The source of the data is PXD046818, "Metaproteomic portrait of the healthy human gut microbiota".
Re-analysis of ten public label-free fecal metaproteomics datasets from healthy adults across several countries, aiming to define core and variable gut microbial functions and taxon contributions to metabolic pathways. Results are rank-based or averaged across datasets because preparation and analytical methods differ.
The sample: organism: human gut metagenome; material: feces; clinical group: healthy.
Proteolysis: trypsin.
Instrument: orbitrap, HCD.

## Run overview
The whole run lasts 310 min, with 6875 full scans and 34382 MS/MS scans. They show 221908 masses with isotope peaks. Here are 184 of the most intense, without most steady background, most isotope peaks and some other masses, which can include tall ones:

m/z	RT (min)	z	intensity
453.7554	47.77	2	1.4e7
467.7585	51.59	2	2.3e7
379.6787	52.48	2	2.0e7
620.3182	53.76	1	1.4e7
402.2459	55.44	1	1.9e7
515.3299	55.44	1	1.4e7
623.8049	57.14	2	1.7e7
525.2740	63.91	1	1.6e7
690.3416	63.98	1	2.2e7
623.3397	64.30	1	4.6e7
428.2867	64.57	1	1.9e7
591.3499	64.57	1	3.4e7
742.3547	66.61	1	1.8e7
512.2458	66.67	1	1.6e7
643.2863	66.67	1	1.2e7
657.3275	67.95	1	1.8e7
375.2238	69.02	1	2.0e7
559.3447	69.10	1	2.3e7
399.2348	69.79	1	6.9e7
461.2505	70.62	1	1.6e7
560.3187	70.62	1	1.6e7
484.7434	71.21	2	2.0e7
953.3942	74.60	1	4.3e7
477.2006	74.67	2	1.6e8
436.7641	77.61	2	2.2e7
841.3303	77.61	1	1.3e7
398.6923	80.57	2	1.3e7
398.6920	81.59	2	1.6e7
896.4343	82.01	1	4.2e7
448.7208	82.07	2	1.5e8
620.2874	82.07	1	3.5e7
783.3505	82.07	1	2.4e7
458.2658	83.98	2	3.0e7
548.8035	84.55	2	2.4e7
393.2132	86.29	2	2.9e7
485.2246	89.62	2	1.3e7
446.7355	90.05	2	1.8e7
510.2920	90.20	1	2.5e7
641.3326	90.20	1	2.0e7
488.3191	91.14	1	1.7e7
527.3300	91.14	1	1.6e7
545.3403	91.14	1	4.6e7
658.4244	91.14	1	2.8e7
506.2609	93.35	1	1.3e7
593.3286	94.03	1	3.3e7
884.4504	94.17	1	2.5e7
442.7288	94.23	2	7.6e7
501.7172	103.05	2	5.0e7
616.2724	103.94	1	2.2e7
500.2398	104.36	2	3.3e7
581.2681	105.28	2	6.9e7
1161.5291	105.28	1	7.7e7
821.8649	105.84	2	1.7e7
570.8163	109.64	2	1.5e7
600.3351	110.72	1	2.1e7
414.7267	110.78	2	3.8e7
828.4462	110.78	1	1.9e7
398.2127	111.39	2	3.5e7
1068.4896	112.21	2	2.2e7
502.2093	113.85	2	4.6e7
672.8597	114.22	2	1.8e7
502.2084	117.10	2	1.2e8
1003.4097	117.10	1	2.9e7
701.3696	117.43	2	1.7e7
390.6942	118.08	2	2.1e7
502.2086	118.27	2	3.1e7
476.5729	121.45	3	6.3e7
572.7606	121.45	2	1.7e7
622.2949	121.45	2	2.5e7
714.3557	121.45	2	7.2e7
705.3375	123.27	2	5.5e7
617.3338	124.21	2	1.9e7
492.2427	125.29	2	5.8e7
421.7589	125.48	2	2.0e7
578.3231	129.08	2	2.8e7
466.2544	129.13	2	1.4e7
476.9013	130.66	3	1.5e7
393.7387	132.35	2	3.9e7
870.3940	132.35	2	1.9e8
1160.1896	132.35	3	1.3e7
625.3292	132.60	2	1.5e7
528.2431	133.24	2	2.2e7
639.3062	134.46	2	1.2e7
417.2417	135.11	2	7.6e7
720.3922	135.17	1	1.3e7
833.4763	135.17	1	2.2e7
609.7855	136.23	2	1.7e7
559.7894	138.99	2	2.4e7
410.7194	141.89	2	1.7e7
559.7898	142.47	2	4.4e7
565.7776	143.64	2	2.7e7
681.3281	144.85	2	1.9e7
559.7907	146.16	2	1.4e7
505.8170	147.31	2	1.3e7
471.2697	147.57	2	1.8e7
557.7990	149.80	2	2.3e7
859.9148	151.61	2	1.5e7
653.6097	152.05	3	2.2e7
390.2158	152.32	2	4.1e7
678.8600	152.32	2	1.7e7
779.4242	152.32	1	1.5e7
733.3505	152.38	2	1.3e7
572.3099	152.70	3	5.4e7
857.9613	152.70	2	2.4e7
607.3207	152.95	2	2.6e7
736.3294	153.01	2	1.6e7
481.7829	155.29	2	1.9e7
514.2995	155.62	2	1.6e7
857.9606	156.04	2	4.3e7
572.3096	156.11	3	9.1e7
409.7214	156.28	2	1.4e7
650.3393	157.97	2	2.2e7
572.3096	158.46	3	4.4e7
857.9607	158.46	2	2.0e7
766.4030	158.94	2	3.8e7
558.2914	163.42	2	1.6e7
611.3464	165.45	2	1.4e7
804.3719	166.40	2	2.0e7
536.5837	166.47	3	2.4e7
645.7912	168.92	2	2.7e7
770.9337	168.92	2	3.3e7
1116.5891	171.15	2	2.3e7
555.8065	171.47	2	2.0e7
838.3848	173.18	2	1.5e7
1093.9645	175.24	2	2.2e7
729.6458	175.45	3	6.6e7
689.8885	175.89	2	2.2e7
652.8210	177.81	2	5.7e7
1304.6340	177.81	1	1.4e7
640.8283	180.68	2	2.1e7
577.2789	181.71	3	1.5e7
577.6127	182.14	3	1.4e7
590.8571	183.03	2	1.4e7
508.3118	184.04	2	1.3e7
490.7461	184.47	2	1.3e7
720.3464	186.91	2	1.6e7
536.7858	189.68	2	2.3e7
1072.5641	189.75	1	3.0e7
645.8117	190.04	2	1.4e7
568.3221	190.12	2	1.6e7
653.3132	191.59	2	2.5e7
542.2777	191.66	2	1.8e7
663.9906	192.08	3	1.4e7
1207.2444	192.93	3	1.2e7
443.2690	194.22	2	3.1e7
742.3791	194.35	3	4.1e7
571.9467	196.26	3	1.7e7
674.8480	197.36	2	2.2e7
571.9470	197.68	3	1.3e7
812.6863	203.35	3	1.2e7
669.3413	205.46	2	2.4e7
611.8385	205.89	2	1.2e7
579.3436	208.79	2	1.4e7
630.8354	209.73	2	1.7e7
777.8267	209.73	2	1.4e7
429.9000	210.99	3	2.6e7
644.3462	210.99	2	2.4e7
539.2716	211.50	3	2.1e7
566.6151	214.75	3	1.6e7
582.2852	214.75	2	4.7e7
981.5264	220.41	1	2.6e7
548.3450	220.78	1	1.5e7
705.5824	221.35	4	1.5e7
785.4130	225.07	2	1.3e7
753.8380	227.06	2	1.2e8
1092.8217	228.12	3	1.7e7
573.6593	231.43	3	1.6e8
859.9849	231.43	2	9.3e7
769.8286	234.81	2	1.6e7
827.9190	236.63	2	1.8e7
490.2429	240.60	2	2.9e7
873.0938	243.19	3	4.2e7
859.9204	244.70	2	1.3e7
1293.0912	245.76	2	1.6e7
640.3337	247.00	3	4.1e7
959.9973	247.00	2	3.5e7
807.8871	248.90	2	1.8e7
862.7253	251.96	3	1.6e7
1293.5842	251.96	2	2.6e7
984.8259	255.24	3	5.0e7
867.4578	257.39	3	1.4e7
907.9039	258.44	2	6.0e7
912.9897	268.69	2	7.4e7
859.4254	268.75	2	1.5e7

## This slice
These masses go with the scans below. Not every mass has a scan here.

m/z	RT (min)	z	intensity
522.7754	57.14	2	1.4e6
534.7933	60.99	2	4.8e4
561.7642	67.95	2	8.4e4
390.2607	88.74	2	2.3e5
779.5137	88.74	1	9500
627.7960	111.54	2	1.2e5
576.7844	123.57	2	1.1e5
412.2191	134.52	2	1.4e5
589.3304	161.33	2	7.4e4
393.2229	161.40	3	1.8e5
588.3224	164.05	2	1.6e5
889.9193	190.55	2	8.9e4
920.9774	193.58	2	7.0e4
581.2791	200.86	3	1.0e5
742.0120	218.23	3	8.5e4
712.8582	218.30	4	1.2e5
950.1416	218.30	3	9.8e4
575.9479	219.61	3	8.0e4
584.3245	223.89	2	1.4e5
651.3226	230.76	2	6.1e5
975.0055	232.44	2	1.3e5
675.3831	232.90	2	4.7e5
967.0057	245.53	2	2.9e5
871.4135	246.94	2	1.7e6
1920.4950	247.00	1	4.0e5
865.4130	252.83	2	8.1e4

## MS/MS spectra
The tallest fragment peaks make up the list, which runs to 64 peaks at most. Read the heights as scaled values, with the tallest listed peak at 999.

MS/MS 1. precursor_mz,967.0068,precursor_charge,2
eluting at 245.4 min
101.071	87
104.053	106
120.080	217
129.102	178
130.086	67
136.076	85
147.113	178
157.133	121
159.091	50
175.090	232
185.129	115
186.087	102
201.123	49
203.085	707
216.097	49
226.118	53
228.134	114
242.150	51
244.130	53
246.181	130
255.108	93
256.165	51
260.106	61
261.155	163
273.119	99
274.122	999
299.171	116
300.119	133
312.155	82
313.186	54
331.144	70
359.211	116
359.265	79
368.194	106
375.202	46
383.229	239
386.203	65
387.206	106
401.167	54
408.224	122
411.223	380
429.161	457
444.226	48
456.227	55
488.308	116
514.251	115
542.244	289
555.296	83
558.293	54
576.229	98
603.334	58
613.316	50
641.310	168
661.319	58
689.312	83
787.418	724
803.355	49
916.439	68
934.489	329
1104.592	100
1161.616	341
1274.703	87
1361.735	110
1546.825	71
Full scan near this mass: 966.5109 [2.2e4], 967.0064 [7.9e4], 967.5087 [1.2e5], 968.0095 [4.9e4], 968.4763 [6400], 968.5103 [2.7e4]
Likeliest peptide: MAALGQSIGGIFPSDEIVK - 0.99
Peak identities:
147.113	y1
246.181	y2
359.265	y3
488.308	y4
603.334	y5
787.418	y7
934.489	y8
1104.592	y10
1161.616	y11
1274.703	y12
1361.735	y13
203.085	b2
274.122	b3
387.206	b4
444.226	b5
129.102	y1-18
130.086	y1-17
641.310	b7-18
175.090	a2
359.211	a4
157.133	int. AL-28
185.129	int. AL
186.087	int. GQ
201.123	int. SI
216.097	int. QS
228.134	int. IGG
242.150	int. ALG
255.108	int. GQS-18
256.165	int. AAL
273.119	int. GQS
299.171	int. LGQ
300.119	int. PSD
313.186	int. AALG
375.202	int. GGIF
386.203	int. LGQS
429.161	int. PSDE
542.244	int. PSDEI
101.071	imm(Q)
104.053	imm(M)
120.080	imm(F)

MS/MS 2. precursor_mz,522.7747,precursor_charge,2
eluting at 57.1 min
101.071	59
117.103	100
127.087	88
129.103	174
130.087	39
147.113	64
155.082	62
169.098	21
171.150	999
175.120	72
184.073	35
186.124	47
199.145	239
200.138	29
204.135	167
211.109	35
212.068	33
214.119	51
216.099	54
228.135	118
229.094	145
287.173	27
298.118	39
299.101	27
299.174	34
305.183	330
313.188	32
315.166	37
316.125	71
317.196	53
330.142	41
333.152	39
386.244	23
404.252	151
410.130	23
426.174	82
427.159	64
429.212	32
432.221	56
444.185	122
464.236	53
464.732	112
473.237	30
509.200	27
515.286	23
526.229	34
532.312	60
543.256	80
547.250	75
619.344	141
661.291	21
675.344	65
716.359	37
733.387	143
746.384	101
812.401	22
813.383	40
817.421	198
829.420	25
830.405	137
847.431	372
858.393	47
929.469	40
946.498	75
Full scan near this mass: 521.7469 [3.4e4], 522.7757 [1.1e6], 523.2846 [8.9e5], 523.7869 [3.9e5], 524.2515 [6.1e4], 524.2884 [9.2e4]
Likeliest peptide: VQAAKDDAAR - 0.99
Peak identities:
175.120	y1
317.196	y3
432.221	y4
547.250	y5
675.344	y6
746.384	y7
817.421	y8
228.135	b2
299.174	b3
464.236	y9-18(2+)
464.732	y9-17(2+)
211.109	b2-17
200.138	a2
101.071	imm(Q)

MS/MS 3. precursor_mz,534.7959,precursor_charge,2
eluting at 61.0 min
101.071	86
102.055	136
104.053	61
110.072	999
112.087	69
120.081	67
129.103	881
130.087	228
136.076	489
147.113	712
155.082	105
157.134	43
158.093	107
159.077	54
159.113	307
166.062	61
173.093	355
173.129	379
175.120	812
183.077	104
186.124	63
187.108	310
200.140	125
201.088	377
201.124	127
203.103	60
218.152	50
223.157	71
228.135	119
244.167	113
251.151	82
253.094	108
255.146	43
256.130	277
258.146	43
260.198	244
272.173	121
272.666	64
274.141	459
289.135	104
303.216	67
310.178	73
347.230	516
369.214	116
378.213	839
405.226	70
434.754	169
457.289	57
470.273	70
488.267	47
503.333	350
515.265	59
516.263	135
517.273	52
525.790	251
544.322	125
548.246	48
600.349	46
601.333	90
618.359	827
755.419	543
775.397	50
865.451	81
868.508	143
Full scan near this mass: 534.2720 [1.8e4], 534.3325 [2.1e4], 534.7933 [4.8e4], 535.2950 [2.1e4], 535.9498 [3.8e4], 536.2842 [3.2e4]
Likeliest peptide: EALHDSLKR - 0.99
Peak identities:
175.120	y1
303.216	y2
503.333	y4
618.359	y5
755.419	y6
378.213	y6(2+)
868.508	y7
434.754	y7(2+)
470.273	y8(2+)
201.088	b2
158.093	y1-17
600.349	y5-18
601.333	y5-17
183.077	b2-18
548.246	b5-18
102.055	a1
173.093	a2
525.790	precursor-18(2+)
173.129	int. SL-28
201.124	int. SL
223.157	int. LH-28
251.151	int. LH
253.094	int. HD
110.072	imm(H)
112.087	imm(R-17)

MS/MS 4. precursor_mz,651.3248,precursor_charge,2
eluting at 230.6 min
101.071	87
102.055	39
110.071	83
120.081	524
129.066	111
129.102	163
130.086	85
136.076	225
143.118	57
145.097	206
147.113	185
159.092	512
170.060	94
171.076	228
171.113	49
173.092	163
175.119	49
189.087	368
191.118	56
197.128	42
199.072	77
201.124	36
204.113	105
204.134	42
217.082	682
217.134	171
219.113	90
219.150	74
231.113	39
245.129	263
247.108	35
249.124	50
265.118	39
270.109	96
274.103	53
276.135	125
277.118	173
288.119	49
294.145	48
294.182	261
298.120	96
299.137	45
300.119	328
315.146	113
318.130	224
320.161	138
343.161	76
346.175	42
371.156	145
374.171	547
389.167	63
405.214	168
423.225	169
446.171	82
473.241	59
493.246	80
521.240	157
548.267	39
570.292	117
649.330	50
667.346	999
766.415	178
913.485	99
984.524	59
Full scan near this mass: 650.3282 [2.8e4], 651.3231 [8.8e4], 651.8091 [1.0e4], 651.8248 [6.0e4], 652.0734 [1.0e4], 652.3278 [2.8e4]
Likeliest peptide: TDTAFVPFEFK - 0.99
Peak identities:
147.113	y1
294.182	y2
423.225	y3
570.292	y4
667.346	y5
766.415	y6
913.485	y7
984.524	y8
217.082	b2
318.130	b3
389.167	b4
129.102	y1-18
130.086	y1-17
405.214	y3-18
649.330	y5-18
199.072	b2-18
300.119	b3-18
371.156	b4-18
189.087	a2
145.097	int. TA-28
173.092	int. TA
191.118	int. AF-28
197.128	int. VP
217.134	int. PF-28
219.113	int. AF
245.129	int. PF
249.124	int. FE-28
270.109	int. DTA-18
277.118	int. FE
288.119	int. DTA
320.161	int. TAF
374.171	int. PFE
473.241	int. VPFE
521.240	int. PFEF
102.055	imm(E)
120.081	imm(F)

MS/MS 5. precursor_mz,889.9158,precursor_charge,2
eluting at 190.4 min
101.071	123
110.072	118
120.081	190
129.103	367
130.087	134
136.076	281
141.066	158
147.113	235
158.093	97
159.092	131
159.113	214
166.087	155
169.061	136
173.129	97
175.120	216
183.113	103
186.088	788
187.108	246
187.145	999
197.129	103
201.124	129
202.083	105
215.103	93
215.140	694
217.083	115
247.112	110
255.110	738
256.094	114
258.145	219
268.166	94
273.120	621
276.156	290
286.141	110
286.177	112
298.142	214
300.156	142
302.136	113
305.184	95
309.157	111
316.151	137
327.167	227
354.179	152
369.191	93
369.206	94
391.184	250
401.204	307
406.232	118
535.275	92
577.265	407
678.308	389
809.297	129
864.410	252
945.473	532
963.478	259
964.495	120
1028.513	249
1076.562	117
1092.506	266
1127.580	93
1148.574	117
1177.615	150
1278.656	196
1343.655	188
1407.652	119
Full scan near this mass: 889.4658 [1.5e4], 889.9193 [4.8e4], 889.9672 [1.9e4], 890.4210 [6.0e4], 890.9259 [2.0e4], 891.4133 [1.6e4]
Likeliest peptide: ANSVDTVM[Oxidation]GPLTWDEK - 0.99
Peak identities:
147.113	y1
276.156	y2
391.184	y3
577.265	y4
678.308	y5
945.473	y8
1092.506	y9
1407.652	y12
186.088	b2
273.120	b3
129.103	y1-18
130.087	y1-17
258.145	y2-18
1028.513	y9-64
1127.580	y10-64
1343.655	y12-64
169.061	b2-17
255.110	b3-18
256.094	b3-17
354.179	b4-18
158.093	a2
268.166	int. GPL
298.142	int. VDT-18
302.136	int. SVD
316.151	int. VDT
159.092	imm(W)

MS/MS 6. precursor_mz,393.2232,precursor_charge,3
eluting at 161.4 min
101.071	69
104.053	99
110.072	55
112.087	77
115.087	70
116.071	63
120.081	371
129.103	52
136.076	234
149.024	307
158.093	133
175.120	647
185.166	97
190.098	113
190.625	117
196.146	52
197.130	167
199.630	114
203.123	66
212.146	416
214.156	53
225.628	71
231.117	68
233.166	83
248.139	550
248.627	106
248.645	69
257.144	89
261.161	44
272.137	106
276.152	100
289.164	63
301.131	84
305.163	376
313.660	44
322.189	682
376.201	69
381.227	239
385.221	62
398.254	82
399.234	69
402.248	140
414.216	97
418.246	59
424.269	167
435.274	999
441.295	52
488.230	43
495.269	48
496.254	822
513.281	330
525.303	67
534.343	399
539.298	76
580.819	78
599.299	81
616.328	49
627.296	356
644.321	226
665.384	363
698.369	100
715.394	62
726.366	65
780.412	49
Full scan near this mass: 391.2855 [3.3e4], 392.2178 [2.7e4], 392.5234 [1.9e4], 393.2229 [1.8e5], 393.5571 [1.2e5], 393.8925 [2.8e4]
Likeliest peptide: QIRN[Deamidated]MVIFR - 0.99
Peak identities:
175.120	y1
322.189	y2
435.274	y3
534.343	y4
665.384	y5
780.412	y6
525.303	y8(2+)
398.254	b3
199.630	b3(2+)
513.281	b4
257.144	b4(2+)
644.321	b5
158.093	y1-17
305.163	y2-17
418.246	y3-17
381.227	b3-17
190.625	b3-18(2+)
495.269	b4-18
496.254	b4-17
248.139	b4-18(2+)
627.296	b5-17
313.660	b5-18(2+)
726.366	b6-17
101.071	a1
214.156	a2
616.328	a5
203.123	int. MV-28
231.117	int. MV
233.166	int. IF-28
261.161	int. IF
272.137	int. RN[Deamidated]
385.221	int. IRN[Deamidated]
104.053	imm(M)
112.087	imm(R-17)
120.081	imm(F)

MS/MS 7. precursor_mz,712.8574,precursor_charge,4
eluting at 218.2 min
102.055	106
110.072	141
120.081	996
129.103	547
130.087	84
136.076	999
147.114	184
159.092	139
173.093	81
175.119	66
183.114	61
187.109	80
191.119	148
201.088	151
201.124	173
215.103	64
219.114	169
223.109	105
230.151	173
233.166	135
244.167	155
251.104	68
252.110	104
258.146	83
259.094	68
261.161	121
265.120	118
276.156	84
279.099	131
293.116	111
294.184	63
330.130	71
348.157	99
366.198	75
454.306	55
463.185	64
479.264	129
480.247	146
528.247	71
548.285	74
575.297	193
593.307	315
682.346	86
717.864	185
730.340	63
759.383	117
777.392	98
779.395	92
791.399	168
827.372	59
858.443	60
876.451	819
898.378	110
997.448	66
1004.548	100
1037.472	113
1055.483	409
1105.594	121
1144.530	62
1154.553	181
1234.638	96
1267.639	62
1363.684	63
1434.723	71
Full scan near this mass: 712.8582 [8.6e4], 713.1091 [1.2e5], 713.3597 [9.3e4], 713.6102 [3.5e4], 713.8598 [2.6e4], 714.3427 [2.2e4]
Likeliest peptide: EIVHNPSYDVLFAEETKPGLEGFEK - 0.99
Peak identities:
147.114	y1
276.156	y2
480.247	y4
779.395	y7
876.451	y8
1004.548	y9
1105.594	y10
1234.638	y11
1363.684	y12
682.346	y12(2+)
1434.723	y13
717.864	y13(2+)
791.399	y14(2+)
479.264	b4
593.307	b5
777.392	b7
1055.483	b9
528.247	b9(2+)
1154.553	b10
1267.639	b11
129.103	y1-18
130.087	y1-17
258.146	y2-18
858.443	y8-18
575.297	b5-18
759.383	b7-18
1037.472	b9-18
102.055	a1
173.093	int. AE-28
187.109	int. DV-28
191.119	int. FA-28
201.088	int. AE
215.103	int. DV
219.114	int. FA
223.109	int. SY-28
230.151	int. TK
233.166	int. LF-28
251.104	int. SY
252.110	int. HN
259.094	int. EE
261.161	int. LF
279.099	int. YD
330.130	int. AEE
348.157	int. PSY
463.185	int. PSYD
110.072	imm(H)
120.081	imm(F)
136.076	imm(Y)

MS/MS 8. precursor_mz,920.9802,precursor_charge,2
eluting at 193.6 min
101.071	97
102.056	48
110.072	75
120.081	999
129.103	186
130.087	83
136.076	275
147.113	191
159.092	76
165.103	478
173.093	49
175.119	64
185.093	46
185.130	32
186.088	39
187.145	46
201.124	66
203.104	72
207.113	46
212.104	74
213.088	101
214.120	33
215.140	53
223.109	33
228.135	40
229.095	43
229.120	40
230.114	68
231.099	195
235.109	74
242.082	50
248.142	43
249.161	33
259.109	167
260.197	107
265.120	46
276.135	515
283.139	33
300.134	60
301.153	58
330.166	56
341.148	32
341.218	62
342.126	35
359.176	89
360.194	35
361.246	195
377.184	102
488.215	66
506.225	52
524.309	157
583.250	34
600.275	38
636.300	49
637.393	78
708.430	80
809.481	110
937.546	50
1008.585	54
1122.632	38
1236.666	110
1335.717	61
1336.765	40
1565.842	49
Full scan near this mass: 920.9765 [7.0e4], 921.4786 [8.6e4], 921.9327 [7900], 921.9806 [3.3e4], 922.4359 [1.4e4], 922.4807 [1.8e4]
Likeliest peptide: FQTEVNNAQTALYTLK - 0.99
Peak identities:
147.113	y1
260.197	y2
361.246	y3
524.309	y4
637.393	y5
708.430	y6
809.481	y7
937.546	y8
1008.585	y9
1122.632	y10
1236.666	y11
1335.717	y12
1565.842	y14
276.135	b2
377.184	b3
506.225	b4
129.103	y1-18
130.087	y1-17
259.109	b2-17
359.176	b3-18
488.215	b4-18
248.142	a2
173.093	int. TA
185.130	int. AL
186.088	int. NA
187.145	int. TL-28
201.124	int. EV-28
203.104	int. TE-28
212.104	int. QT-18
213.088	int. TE-18
214.120	int. VN
215.140	int. TL
229.095	int. NN
229.120	int. EV
230.114	int. QT
231.099	int. TE
265.120	int. YT
283.139	int. AQT-18
300.134	int. NNA
301.153	int. AQT
330.166	int. TEV
101.071	imm(Q)
102.056	imm(E)
120.081	imm(F)
136.076	imm(Y)

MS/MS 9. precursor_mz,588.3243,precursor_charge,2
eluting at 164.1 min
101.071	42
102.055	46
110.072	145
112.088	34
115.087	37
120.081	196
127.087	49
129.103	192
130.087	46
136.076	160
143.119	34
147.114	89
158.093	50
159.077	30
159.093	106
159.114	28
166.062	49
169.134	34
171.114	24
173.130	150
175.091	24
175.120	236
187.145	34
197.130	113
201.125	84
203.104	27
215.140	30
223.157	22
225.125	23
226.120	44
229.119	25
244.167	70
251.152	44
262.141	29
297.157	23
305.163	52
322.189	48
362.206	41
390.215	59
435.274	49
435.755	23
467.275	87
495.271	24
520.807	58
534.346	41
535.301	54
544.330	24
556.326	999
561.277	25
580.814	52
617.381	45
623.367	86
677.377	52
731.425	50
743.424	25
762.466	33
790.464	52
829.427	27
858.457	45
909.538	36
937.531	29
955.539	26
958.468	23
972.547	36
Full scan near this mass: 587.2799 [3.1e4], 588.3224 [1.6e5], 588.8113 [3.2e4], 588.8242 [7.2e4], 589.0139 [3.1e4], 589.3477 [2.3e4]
Against scan 6, this peptide measures about 2.01 Da lighter. Shared peaks include that scan's y1, y2, y3 and y4.
Likeliest peptide: [Gln->pyro-Glu]-QIRNM[Oxidation]VIFR - 0.99
Peak identities:
175.120	y1
322.189	y2
435.274	y3
534.346	y4
225.125	b2
495.271	b4
158.093	y1-17
305.163	y2-17
617.381	y5-64
731.425	y6-64
677.377	b6-64
790.464	b7-64
937.531	b8-64
197.130	a2
467.275	a4
556.326	precursor-64(2+)
101.071	imm(Q)
112.088	imm(R-17)
120.081	imm(F)

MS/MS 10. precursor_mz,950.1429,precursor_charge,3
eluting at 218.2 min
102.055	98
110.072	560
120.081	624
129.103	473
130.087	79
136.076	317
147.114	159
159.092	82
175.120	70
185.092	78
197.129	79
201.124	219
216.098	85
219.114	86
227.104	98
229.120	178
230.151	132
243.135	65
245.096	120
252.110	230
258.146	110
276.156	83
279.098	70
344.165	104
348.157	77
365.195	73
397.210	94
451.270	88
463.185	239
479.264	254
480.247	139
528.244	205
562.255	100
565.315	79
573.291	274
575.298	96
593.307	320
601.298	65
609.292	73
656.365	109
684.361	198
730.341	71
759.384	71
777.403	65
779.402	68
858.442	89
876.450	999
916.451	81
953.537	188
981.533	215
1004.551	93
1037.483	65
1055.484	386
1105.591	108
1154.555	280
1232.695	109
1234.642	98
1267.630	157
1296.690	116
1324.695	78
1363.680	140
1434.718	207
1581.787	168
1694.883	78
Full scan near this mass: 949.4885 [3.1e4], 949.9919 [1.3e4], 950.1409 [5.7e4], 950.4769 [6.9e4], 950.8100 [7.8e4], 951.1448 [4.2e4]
Same neutral mass as scan 7, in a different charge state and at about the same time. The peaks in common include that scan's y4, y7, y8, y9, y10, y11, y12 and y13.
Likeliest peptide: EIVHNPSYDVLFAEETKPGLEGFEK - 0.99
Peak identities:
147.114	y1
276.156	y2
480.247	y4
609.292	y5
779.402	y7
876.450	y8
1004.551	y9
1105.591	y10
1234.642	y11
1363.680	y12
1434.718	y13
1581.787	y14
1694.883	y15
243.135	b2
479.264	b4
593.307	b5
1055.484	b9
528.244	b9(2+)
1154.555	b10
1267.630	b11
129.103	y1-18
130.087	y1-17
258.146	y2-18
858.442	y8-18
575.298	b5-18
759.384	b7-18
1037.483	b9-18
102.055	a1
451.270	a4
565.315	a5
185.092	int. PS
219.114	int. FA
230.151	int. TK
252.110	int. HN
279.098	int. YD
348.157	int. PSY
397.210	int. PGLE
463.185	int. PSYD
562.255	int. PSYDV
601.298	int. PGLEGF
110.072	imm(H)
120.081	imm(F)
136.076	imm(Y)

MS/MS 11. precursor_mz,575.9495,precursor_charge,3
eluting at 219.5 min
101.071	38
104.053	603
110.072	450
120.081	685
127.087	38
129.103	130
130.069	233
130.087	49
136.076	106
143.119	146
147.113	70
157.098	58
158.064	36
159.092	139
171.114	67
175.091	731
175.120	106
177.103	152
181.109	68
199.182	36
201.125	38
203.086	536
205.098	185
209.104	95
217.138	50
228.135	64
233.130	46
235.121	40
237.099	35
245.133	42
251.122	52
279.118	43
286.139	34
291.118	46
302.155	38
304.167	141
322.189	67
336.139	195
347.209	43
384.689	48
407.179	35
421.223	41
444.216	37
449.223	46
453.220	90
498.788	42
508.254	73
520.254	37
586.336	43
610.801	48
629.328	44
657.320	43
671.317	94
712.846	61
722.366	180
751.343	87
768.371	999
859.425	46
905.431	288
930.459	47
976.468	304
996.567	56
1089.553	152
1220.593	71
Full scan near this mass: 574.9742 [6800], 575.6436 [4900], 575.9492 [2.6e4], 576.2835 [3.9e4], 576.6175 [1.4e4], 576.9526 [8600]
Likeliest peptide: MAVGFMLAHPYGFT[Formyl]R - 0.90
Peak identities:
175.120	y1
304.167	y2
508.254	y4
671.317	y5
768.371	y6
384.689	y6(2+)
905.431	y7
453.220	y7(2+)
976.468	y8
1089.553	y9
1220.593	y10
610.801	y10(2+)
712.846	y12(2+)
203.086	b2
302.155	b3
751.343	y6-17
444.216	y7-18(2+)
175.091	a2
129.103	int. VG-28
143.119	int. AV-28
157.098	int. VG
171.114	int. AV
177.103	int. GF-28
181.109	int. AH-28
205.098	int. GF
209.104	int. AH
217.138	int. ML-28
228.135	int. AVG
235.121	int. HP
245.133	int. ML
251.122	int. FM-28
279.118	int. FM
322.189	int. LAH
336.139	int. GFM
449.223	int. GFML
104.053	imm(M)
110.072	imm(H)
120.081	imm(F)
136.076	imm(Y)

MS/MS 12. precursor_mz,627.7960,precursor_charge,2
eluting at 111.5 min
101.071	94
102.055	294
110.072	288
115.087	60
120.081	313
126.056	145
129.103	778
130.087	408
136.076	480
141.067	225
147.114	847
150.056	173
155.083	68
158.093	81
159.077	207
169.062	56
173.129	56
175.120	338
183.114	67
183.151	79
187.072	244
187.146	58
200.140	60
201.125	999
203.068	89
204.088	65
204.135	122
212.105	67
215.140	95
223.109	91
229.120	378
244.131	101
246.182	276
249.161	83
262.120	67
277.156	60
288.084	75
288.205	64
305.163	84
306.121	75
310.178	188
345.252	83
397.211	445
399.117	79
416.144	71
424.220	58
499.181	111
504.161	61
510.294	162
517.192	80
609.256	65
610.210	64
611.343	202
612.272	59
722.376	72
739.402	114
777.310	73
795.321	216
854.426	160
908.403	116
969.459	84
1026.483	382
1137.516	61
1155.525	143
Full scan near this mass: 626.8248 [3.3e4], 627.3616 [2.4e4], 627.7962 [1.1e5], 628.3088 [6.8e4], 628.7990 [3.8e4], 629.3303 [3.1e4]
Likeliest peptide: VEGN[Deamidated]DQTISYK - 0.99
Peak identities:
147.114	y1
310.178	y2
397.211	y3
510.294	y4
611.343	y5
739.402	y6
854.426	y7
969.459	y8
1026.483	y9
1155.525	y10
229.120	b2
129.103	y1-18
130.087	y1-17
722.376	y6-17
1137.516	y10-18
201.125	a2
159.077	int. EG-28
169.062	int. EG-18
187.072	int. EG
187.146	int. TI-28
215.140	int. TI
288.084	int. GN[Deamidated]D
416.144	int. GN[Deamidated]DQ
101.071	imm(Q)
102.055	imm(E)
136.076	imm(Y)

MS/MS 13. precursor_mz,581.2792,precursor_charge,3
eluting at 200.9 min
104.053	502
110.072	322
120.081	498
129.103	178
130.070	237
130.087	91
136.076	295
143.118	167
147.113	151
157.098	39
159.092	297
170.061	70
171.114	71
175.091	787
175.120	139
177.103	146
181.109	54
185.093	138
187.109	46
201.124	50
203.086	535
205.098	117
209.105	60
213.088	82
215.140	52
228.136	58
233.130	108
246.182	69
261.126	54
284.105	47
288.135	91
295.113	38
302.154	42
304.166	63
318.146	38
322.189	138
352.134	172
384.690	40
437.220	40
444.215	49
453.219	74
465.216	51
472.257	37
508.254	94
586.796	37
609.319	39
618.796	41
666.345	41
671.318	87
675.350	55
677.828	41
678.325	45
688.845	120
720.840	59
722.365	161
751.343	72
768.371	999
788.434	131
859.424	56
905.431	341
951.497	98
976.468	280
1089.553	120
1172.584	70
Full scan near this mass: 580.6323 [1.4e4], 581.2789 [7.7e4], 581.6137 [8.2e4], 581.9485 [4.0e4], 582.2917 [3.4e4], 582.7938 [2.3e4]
Compared with scan 11, the neutral mass is about 15.99 Da heavier. Recurring here: scan 11's y4, y5, y6, y6(2+), y7, y7(2+), y8 and y9. Moved by the same mass, divided by the ion's charge: scan 11's y10(2+) to 618.796, y12(2+) to 720.840.
Likeliest peptide: MAVGFM[Oxidation]LAHPYGFT[Formyl]R - 0.90
Peak identities:
175.120	y1
304.166	y2
508.254	y4
671.318	y5
768.371	y6
384.690	y6(2+)
905.431	y7
453.219	y7(2+)
976.468	y8
1089.553	y9
618.796	y10(2+)
720.840	y12(2+)
203.086	b2
302.154	b3
751.343	y6-17
444.215	y7-18(2+)
1172.584	y10-64
586.796	y10-64(2+)
688.845	y12-64(2+)
175.091	a2
129.103	int. VG-28
143.118	int. AV-28
157.098	int. VG
171.114	int. AV
177.103	int. GF-28
181.109	int. AH-28
205.098	int. GF
209.105	int. AH
228.136	int. AVG
261.126	int. M[Oxidation]L
295.113	int. FM[Oxidation]
318.146	int. PYG
322.189	int. LAH
352.134	int. GFM[Oxidation]
465.216	int. GFM[Oxidation]L
104.053	imm(M)
110.072	imm(H)
120.081	imm(F)
136.076	imm(Y)

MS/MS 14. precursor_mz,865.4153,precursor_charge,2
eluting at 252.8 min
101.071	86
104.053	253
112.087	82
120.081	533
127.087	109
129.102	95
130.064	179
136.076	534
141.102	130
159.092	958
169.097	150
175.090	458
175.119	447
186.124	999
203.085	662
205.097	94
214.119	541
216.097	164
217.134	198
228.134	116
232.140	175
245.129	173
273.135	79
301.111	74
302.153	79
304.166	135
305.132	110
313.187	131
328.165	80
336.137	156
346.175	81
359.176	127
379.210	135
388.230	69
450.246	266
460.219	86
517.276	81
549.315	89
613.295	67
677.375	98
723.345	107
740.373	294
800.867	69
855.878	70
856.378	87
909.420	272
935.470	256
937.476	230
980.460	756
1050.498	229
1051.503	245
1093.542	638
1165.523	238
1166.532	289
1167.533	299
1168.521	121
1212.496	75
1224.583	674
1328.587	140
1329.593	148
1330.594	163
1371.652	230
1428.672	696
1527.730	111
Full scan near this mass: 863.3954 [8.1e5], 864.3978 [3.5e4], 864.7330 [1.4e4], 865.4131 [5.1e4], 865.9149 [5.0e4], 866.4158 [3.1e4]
Likeliest peptide: MAVGFMLAH[Oxidation]P[Oxidation]YGFTR - 0.40; or none of these - 0.60
Peak identities:
175.119	y1
909.420	y7
980.460	y8
1093.542	y9
1224.583	y10
1371.652	y11
1428.672	y12
1527.730	y13
203.085	b2
302.153	b3
359.176	b4
175.090	a2
205.097	int. GF
228.134	int. AVG
304.166	int. VGF
336.137	int. GFM
104.053	imm(M)
112.087	imm(R-17)
120.081	imm(F)
136.076	imm(Y)

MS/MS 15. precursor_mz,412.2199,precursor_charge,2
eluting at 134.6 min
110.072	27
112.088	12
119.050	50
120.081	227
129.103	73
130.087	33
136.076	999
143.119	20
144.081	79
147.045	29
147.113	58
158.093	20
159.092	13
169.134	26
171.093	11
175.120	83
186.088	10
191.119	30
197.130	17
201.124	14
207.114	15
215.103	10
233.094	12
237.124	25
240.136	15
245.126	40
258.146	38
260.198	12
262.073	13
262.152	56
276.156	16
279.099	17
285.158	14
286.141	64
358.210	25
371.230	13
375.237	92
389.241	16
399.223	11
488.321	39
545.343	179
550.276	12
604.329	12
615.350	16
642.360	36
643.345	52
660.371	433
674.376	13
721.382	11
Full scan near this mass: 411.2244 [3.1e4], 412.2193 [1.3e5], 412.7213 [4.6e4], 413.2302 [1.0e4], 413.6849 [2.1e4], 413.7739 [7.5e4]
Likeliest peptide: YN[Deamidated]GLLSR - 0.99
Peak identities:
175.120	y1
262.152	y2
375.237	y3
488.321	y4
545.343	y5
660.371	y6
279.099	b2
158.093	y1-17
245.126	y2-17
358.210	y3-17
642.360	y6-18
643.345	y6-17
262.073	b2-17
201.124	int. LS
286.141	int. N[Deamidated]GL
371.230	int. GLLS
399.223	int. N[Deamidated]GLL
112.088	imm(R-17)
136.076	imm(Y)

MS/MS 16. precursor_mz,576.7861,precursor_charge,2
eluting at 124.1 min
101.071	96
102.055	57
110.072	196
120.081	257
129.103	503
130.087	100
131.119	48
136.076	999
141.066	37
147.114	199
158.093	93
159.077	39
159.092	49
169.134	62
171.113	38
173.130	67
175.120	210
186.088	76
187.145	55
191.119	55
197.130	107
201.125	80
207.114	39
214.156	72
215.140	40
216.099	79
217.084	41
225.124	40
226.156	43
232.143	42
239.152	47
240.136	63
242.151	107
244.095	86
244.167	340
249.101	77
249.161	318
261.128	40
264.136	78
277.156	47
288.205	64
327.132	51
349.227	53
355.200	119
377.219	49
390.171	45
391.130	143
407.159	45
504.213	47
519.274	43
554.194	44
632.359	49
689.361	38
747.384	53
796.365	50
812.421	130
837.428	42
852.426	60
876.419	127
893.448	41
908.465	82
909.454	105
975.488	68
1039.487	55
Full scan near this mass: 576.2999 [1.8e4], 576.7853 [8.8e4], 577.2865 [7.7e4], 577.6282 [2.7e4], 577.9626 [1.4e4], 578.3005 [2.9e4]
Likeliest peptide: LYDQM[Oxidation]LEPK - 0.99
Peak identities:
147.114	y1
244.167	y2
876.419	y7
1039.487	y8
277.156	b2
129.103	y1-18
130.087	y1-17
226.156	y2-18
355.200	y3-18
812.421	y7-64
975.488	y8-64
249.161	a2
390.171	int. M[Oxidation]LE
391.130	int. DQM[Oxidation]
407.159	int. YDQ
504.213	int. DQM[Oxidation]L
554.194	int. YDQM[Oxidation]
101.071	imm(Q)
102.055	imm(E)
136.076	imm(Y)

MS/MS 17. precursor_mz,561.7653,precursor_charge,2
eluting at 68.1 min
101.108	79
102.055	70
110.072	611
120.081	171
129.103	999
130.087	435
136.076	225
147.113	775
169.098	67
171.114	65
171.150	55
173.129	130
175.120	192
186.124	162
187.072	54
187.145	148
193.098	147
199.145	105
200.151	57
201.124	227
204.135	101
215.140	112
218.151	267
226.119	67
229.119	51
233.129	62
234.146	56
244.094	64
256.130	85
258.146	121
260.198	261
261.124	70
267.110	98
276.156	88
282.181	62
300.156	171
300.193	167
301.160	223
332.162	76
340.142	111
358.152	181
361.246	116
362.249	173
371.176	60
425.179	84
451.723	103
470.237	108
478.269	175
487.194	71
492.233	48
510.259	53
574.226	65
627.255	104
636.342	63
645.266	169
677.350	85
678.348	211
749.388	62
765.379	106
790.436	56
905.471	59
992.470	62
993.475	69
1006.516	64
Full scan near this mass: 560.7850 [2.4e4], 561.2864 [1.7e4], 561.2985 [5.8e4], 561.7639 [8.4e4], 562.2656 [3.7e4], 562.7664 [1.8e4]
Likeliest peptide: GYHESAPYAK - 0.99
Peak identities:
147.113	y1
218.151	y2
478.269	y4
636.342	y6
765.379	y7
451.723	y8(2+)
358.152	b3
487.194	b4
574.226	b5
645.266	b6
129.103	y1-18
130.087	y1-17
201.124	y2-17
340.142	b3-18
627.255	b6-18
193.098	a2
169.098	int. AP
233.129	int. PY-28
256.130	int. SAP
261.124	int. PY
267.110	int. HE
332.162	int. APY
425.179	int. HESA
101.108	imm(K)
102.055	imm(E)
110.072	imm(H)
136.076	imm(Y)

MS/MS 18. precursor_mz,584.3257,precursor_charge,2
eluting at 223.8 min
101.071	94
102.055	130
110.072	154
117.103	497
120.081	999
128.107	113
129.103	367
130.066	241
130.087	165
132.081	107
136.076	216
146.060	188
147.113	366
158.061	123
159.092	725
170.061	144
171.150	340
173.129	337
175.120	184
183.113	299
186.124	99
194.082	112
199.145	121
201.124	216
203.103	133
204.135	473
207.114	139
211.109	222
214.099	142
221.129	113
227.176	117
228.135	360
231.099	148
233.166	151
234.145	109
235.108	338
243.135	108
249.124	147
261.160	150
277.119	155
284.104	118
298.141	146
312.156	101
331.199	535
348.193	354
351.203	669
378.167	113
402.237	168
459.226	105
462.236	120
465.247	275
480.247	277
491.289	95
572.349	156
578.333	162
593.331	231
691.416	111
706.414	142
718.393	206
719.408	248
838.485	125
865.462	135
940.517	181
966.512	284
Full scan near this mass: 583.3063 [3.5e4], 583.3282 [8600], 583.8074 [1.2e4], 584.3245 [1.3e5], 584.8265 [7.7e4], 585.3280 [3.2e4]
Likeliest peptide: VTEFLINFGK - 0.99
Peak identities:
147.113	y1
204.135	y2
351.203	y3
465.247	y4
578.333	y5
691.416	y6
838.485	y7
201.124	b2
129.103	y1-18
130.087	y1-17
186.124	y2-18
183.113	b2-18
312.156	b3-18
459.226	b4-18
173.129	a2
378.167	int. TEF
102.055	imm(E)
120.081	imm(F)

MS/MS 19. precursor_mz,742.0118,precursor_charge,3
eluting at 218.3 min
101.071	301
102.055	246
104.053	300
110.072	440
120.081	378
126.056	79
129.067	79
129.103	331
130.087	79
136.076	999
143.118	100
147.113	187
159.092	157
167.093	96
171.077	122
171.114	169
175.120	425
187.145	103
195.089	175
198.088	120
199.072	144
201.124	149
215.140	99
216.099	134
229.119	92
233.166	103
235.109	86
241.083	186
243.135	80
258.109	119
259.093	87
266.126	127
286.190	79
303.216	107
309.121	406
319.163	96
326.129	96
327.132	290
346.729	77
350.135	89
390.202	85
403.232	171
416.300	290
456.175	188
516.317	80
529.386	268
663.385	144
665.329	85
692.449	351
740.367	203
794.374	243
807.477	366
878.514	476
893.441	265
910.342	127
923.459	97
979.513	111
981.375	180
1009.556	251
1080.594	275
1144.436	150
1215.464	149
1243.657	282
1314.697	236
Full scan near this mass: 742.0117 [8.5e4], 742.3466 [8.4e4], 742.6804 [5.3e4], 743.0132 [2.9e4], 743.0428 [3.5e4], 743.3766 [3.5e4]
Likeliest peptide: [Gln->pyro-Glu]-QSQEEMGHAYAMADYIIKR - 0.99
Peak identities:
175.120	y1
303.216	y2
416.300	y3
529.386	y4
692.449	y5
346.729	y5(2+)
807.477	y6
878.514	y7
1009.556	y8
1080.594	y9
1243.657	y10
1314.697	y11
199.072	b2
327.132	b3
456.175	b4
910.342	b8
981.375	b9
1144.436	b10
286.190	y2-17
309.121	b3-18
171.077	a2
167.093	int. GH-28
195.089	int. GH
198.088	int. SQ-18
216.099	int. SQ
235.109	int. AY
241.083	int. EE-18
258.109	int. QE
259.093	int. EE
266.126	int. GHA
326.129	int. MGH
350.135	int. ADY
101.071	imm(Q)
102.055	imm(E)
104.053	imm(M)
110.072	imm(H)
136.076	imm(Y)

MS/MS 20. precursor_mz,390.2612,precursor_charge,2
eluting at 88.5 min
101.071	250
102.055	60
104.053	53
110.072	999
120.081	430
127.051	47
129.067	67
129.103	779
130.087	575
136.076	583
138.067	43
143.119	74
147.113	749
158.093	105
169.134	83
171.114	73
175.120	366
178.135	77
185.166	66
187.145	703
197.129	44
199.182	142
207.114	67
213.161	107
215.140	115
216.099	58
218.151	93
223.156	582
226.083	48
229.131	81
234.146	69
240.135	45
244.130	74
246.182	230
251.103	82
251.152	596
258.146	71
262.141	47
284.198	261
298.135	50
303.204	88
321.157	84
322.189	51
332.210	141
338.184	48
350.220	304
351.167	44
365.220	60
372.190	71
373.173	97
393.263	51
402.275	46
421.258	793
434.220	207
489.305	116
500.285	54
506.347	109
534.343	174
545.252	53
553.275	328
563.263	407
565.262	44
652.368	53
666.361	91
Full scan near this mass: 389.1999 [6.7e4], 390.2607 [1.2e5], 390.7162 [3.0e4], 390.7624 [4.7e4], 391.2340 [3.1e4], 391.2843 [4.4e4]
Likeliest peptide: HLVAIVK - 0.95
Peak identities:
147.113	y1
246.182	y2
251.152	b2
350.220	b3
421.258	b4
534.343	b5
129.103	y1-18
130.087	y1-17
332.210	b3-18
223.156	a2
393.263	a4
506.347	a5
143.119	int. VA-28
171.114	int. VA
185.166	int. LV-28
213.161	int. LV
284.198	int. LVA
110.072	imm(H)

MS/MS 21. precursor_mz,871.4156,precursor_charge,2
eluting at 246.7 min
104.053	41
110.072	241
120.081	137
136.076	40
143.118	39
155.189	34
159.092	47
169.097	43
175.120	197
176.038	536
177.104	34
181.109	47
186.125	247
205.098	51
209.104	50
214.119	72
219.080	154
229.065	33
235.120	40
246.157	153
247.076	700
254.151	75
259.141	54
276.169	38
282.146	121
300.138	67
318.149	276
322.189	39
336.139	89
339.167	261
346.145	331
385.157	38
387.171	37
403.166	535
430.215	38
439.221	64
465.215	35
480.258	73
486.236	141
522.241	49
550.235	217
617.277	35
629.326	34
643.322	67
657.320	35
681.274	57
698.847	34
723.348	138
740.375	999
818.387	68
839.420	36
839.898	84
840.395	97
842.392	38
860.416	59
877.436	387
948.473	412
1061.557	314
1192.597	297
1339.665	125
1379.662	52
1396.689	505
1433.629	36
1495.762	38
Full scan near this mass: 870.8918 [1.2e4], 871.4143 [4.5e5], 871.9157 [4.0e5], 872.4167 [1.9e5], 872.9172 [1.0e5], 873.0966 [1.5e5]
Likeliest peptide: [Formyl]-M[Oxidation]AVGFMLAHPYGFTR - 0.90
Peak identities:
175.120	y1
276.169	y2
480.258	y4
643.322	y5
740.375	y6
877.436	y7
439.221	y7(2+)
948.473	y8
1061.557	y9
1192.597	y10
1339.665	y11
1396.689	y12
698.847	y12(2+)
1495.762	y13
176.038	b1
247.076	b2
346.145	b3
403.166	b4
550.235	b5
681.274	b6
259.141	y2-17
723.348	y6-17
860.416	y7-17
430.215	y7-18(2+)
1379.662	y12-17
229.065	b2-18
282.146	b3-64
339.167	b4-64
385.157	b4-18
486.236	b5-64
617.277	b6-64
219.080	a2
318.149	a3
522.241	a5
839.420	precursor-64(2+)
177.104	int. GF-28
181.109	int. AH-28
205.098	int. GF
209.104	int. AH
235.120	int. HP
322.189	int. LAH
336.139	int. GFM
465.215	int. PYGF
104.053	imm(M)
110.072	imm(H)
120.081	imm(F)
136.076	imm(Y)

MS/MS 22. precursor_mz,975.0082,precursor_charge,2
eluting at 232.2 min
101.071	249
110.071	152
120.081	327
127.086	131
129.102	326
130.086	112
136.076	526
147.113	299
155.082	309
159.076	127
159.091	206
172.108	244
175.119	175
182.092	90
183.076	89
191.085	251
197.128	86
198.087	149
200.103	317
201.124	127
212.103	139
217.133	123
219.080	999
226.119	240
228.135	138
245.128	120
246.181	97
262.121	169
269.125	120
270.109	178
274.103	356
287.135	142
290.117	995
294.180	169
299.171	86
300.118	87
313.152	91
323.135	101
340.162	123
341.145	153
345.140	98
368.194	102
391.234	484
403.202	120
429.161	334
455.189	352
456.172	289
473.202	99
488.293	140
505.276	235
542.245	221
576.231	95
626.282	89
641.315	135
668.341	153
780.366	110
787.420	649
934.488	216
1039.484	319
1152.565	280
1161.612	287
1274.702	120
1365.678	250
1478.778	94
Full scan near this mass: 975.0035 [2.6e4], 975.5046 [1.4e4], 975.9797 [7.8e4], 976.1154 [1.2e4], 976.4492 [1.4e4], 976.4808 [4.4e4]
Compared with scan 1, this peptide measures about 16.00 Da heavier. Shared peaks include scan 1's y1, y2, y7, y8, y11 and y12. Moved by the same mass: scan 1's b3 to 290.117, b4 to 403.202.
Likeliest peptide: M[Oxidation]AALGQSIGGIFPSDEIVK - 0.99
Peak identities:
147.113	y1
246.181	y2
787.420	y7
934.488	y8
1161.612	y11
1274.702	y12
219.080	b2
290.117	b3
403.202	b4
129.102	y1-18
130.086	y1-17
155.082	b2-64
226.119	b3-64
191.085	a2
262.121	a3
228.135	int. IGG
299.171	int. LGQ
300.118	int. PSD
429.161	int. PSDE
542.245	int. PSDEI
641.315	int. PSDEIV
101.071	imm(Q)
120.081	imm(F)

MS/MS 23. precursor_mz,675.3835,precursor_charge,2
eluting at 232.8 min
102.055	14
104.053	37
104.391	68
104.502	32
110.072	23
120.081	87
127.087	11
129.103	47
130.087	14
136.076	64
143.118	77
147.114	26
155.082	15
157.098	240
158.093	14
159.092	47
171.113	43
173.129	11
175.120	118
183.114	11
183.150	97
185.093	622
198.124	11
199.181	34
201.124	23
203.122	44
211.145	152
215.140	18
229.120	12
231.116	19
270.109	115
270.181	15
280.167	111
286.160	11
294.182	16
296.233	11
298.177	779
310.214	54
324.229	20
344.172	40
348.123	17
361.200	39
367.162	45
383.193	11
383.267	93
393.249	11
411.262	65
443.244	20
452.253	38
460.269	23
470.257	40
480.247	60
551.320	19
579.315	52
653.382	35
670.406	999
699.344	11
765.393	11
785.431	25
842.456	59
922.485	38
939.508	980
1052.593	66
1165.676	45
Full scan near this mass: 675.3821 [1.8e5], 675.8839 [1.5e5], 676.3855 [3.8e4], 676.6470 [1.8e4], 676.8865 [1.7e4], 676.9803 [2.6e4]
Likeliest peptide: SPLIPGDPIVWR - 0.99
Peak identities:
175.120	y1
361.200	y2
460.269	y3
670.406	y5
785.431	y6
842.456	y7
939.508	y8
470.257	y8(2+)
1052.593	y9
1165.676	y10
185.093	b2
298.177	b3
411.262	b4
158.093	y1-17
344.172	y2-17
443.244	y3-17
653.382	y5-17
922.485	y8-17
280.167	b3-18
393.249	b4-18
157.098	a2
270.181	a3
383.267	a4
127.087	int. PG-28
155.082	int. PG
183.150	int. PL-28
211.145	int. PL
270.109	int. PGD
310.214	int. PIV
324.229	int. PLI
367.162	int. PGDP
383.193	int. IPGD
480.247	int. PGDPI
579.315	int. PGDPIV
159.092	imm(W)

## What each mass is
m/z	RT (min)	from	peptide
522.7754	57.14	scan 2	VQAAKDDAAR
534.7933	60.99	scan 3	EALHDSLKR
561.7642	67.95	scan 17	GYHESAPYAK
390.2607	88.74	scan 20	HLVAIVK
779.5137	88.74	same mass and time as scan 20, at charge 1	HLVAIVK
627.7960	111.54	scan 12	VEGN[Deamidated]DQTISYK
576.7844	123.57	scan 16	LYDQM[Oxidation]LEPK
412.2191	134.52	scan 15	YN[Deamidated]GLLSR
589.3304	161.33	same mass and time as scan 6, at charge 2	QIRN[Deamidated]MVIFR
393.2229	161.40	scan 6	QIRN[Deamidated]MVIFR
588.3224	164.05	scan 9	[Gln->pyro-Glu]-QIRNM[Oxidation]VIFR
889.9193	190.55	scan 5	ANSVDTVM[Oxidation]GPLTWDEK
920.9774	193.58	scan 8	FQTEVNNAQTALYTLK
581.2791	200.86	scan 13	MAVGFM[Oxidation]LAHPYGFT[Formyl]R
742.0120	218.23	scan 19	[Gln->pyro-Glu]-QSQEEMGHAYAMADYIIKR
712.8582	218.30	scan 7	EIVHNPSYDVLFAEETKPGLEGFEK
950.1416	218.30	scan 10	EIVHNPSYDVLFAEETKPGLEGFEK
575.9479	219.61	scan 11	MAVGFMLAHPYGFT[Formyl]R
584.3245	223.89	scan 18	VTEFLINFGK
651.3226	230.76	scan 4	TDTAFVPFEFK
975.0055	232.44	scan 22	M[Oxidation]AALGQSIGGIFPSDEIVK
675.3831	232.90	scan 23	SPLIPGDPIVWR
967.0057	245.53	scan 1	MAALGQSIGGIFPSDEIVK
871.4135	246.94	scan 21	[Formyl]-M[Oxidation]AVGFMLAHPYGFTR
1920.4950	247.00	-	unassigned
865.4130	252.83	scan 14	MAVGFMLAH[Oxidation]P[Oxidation]YGFTR (only a guess)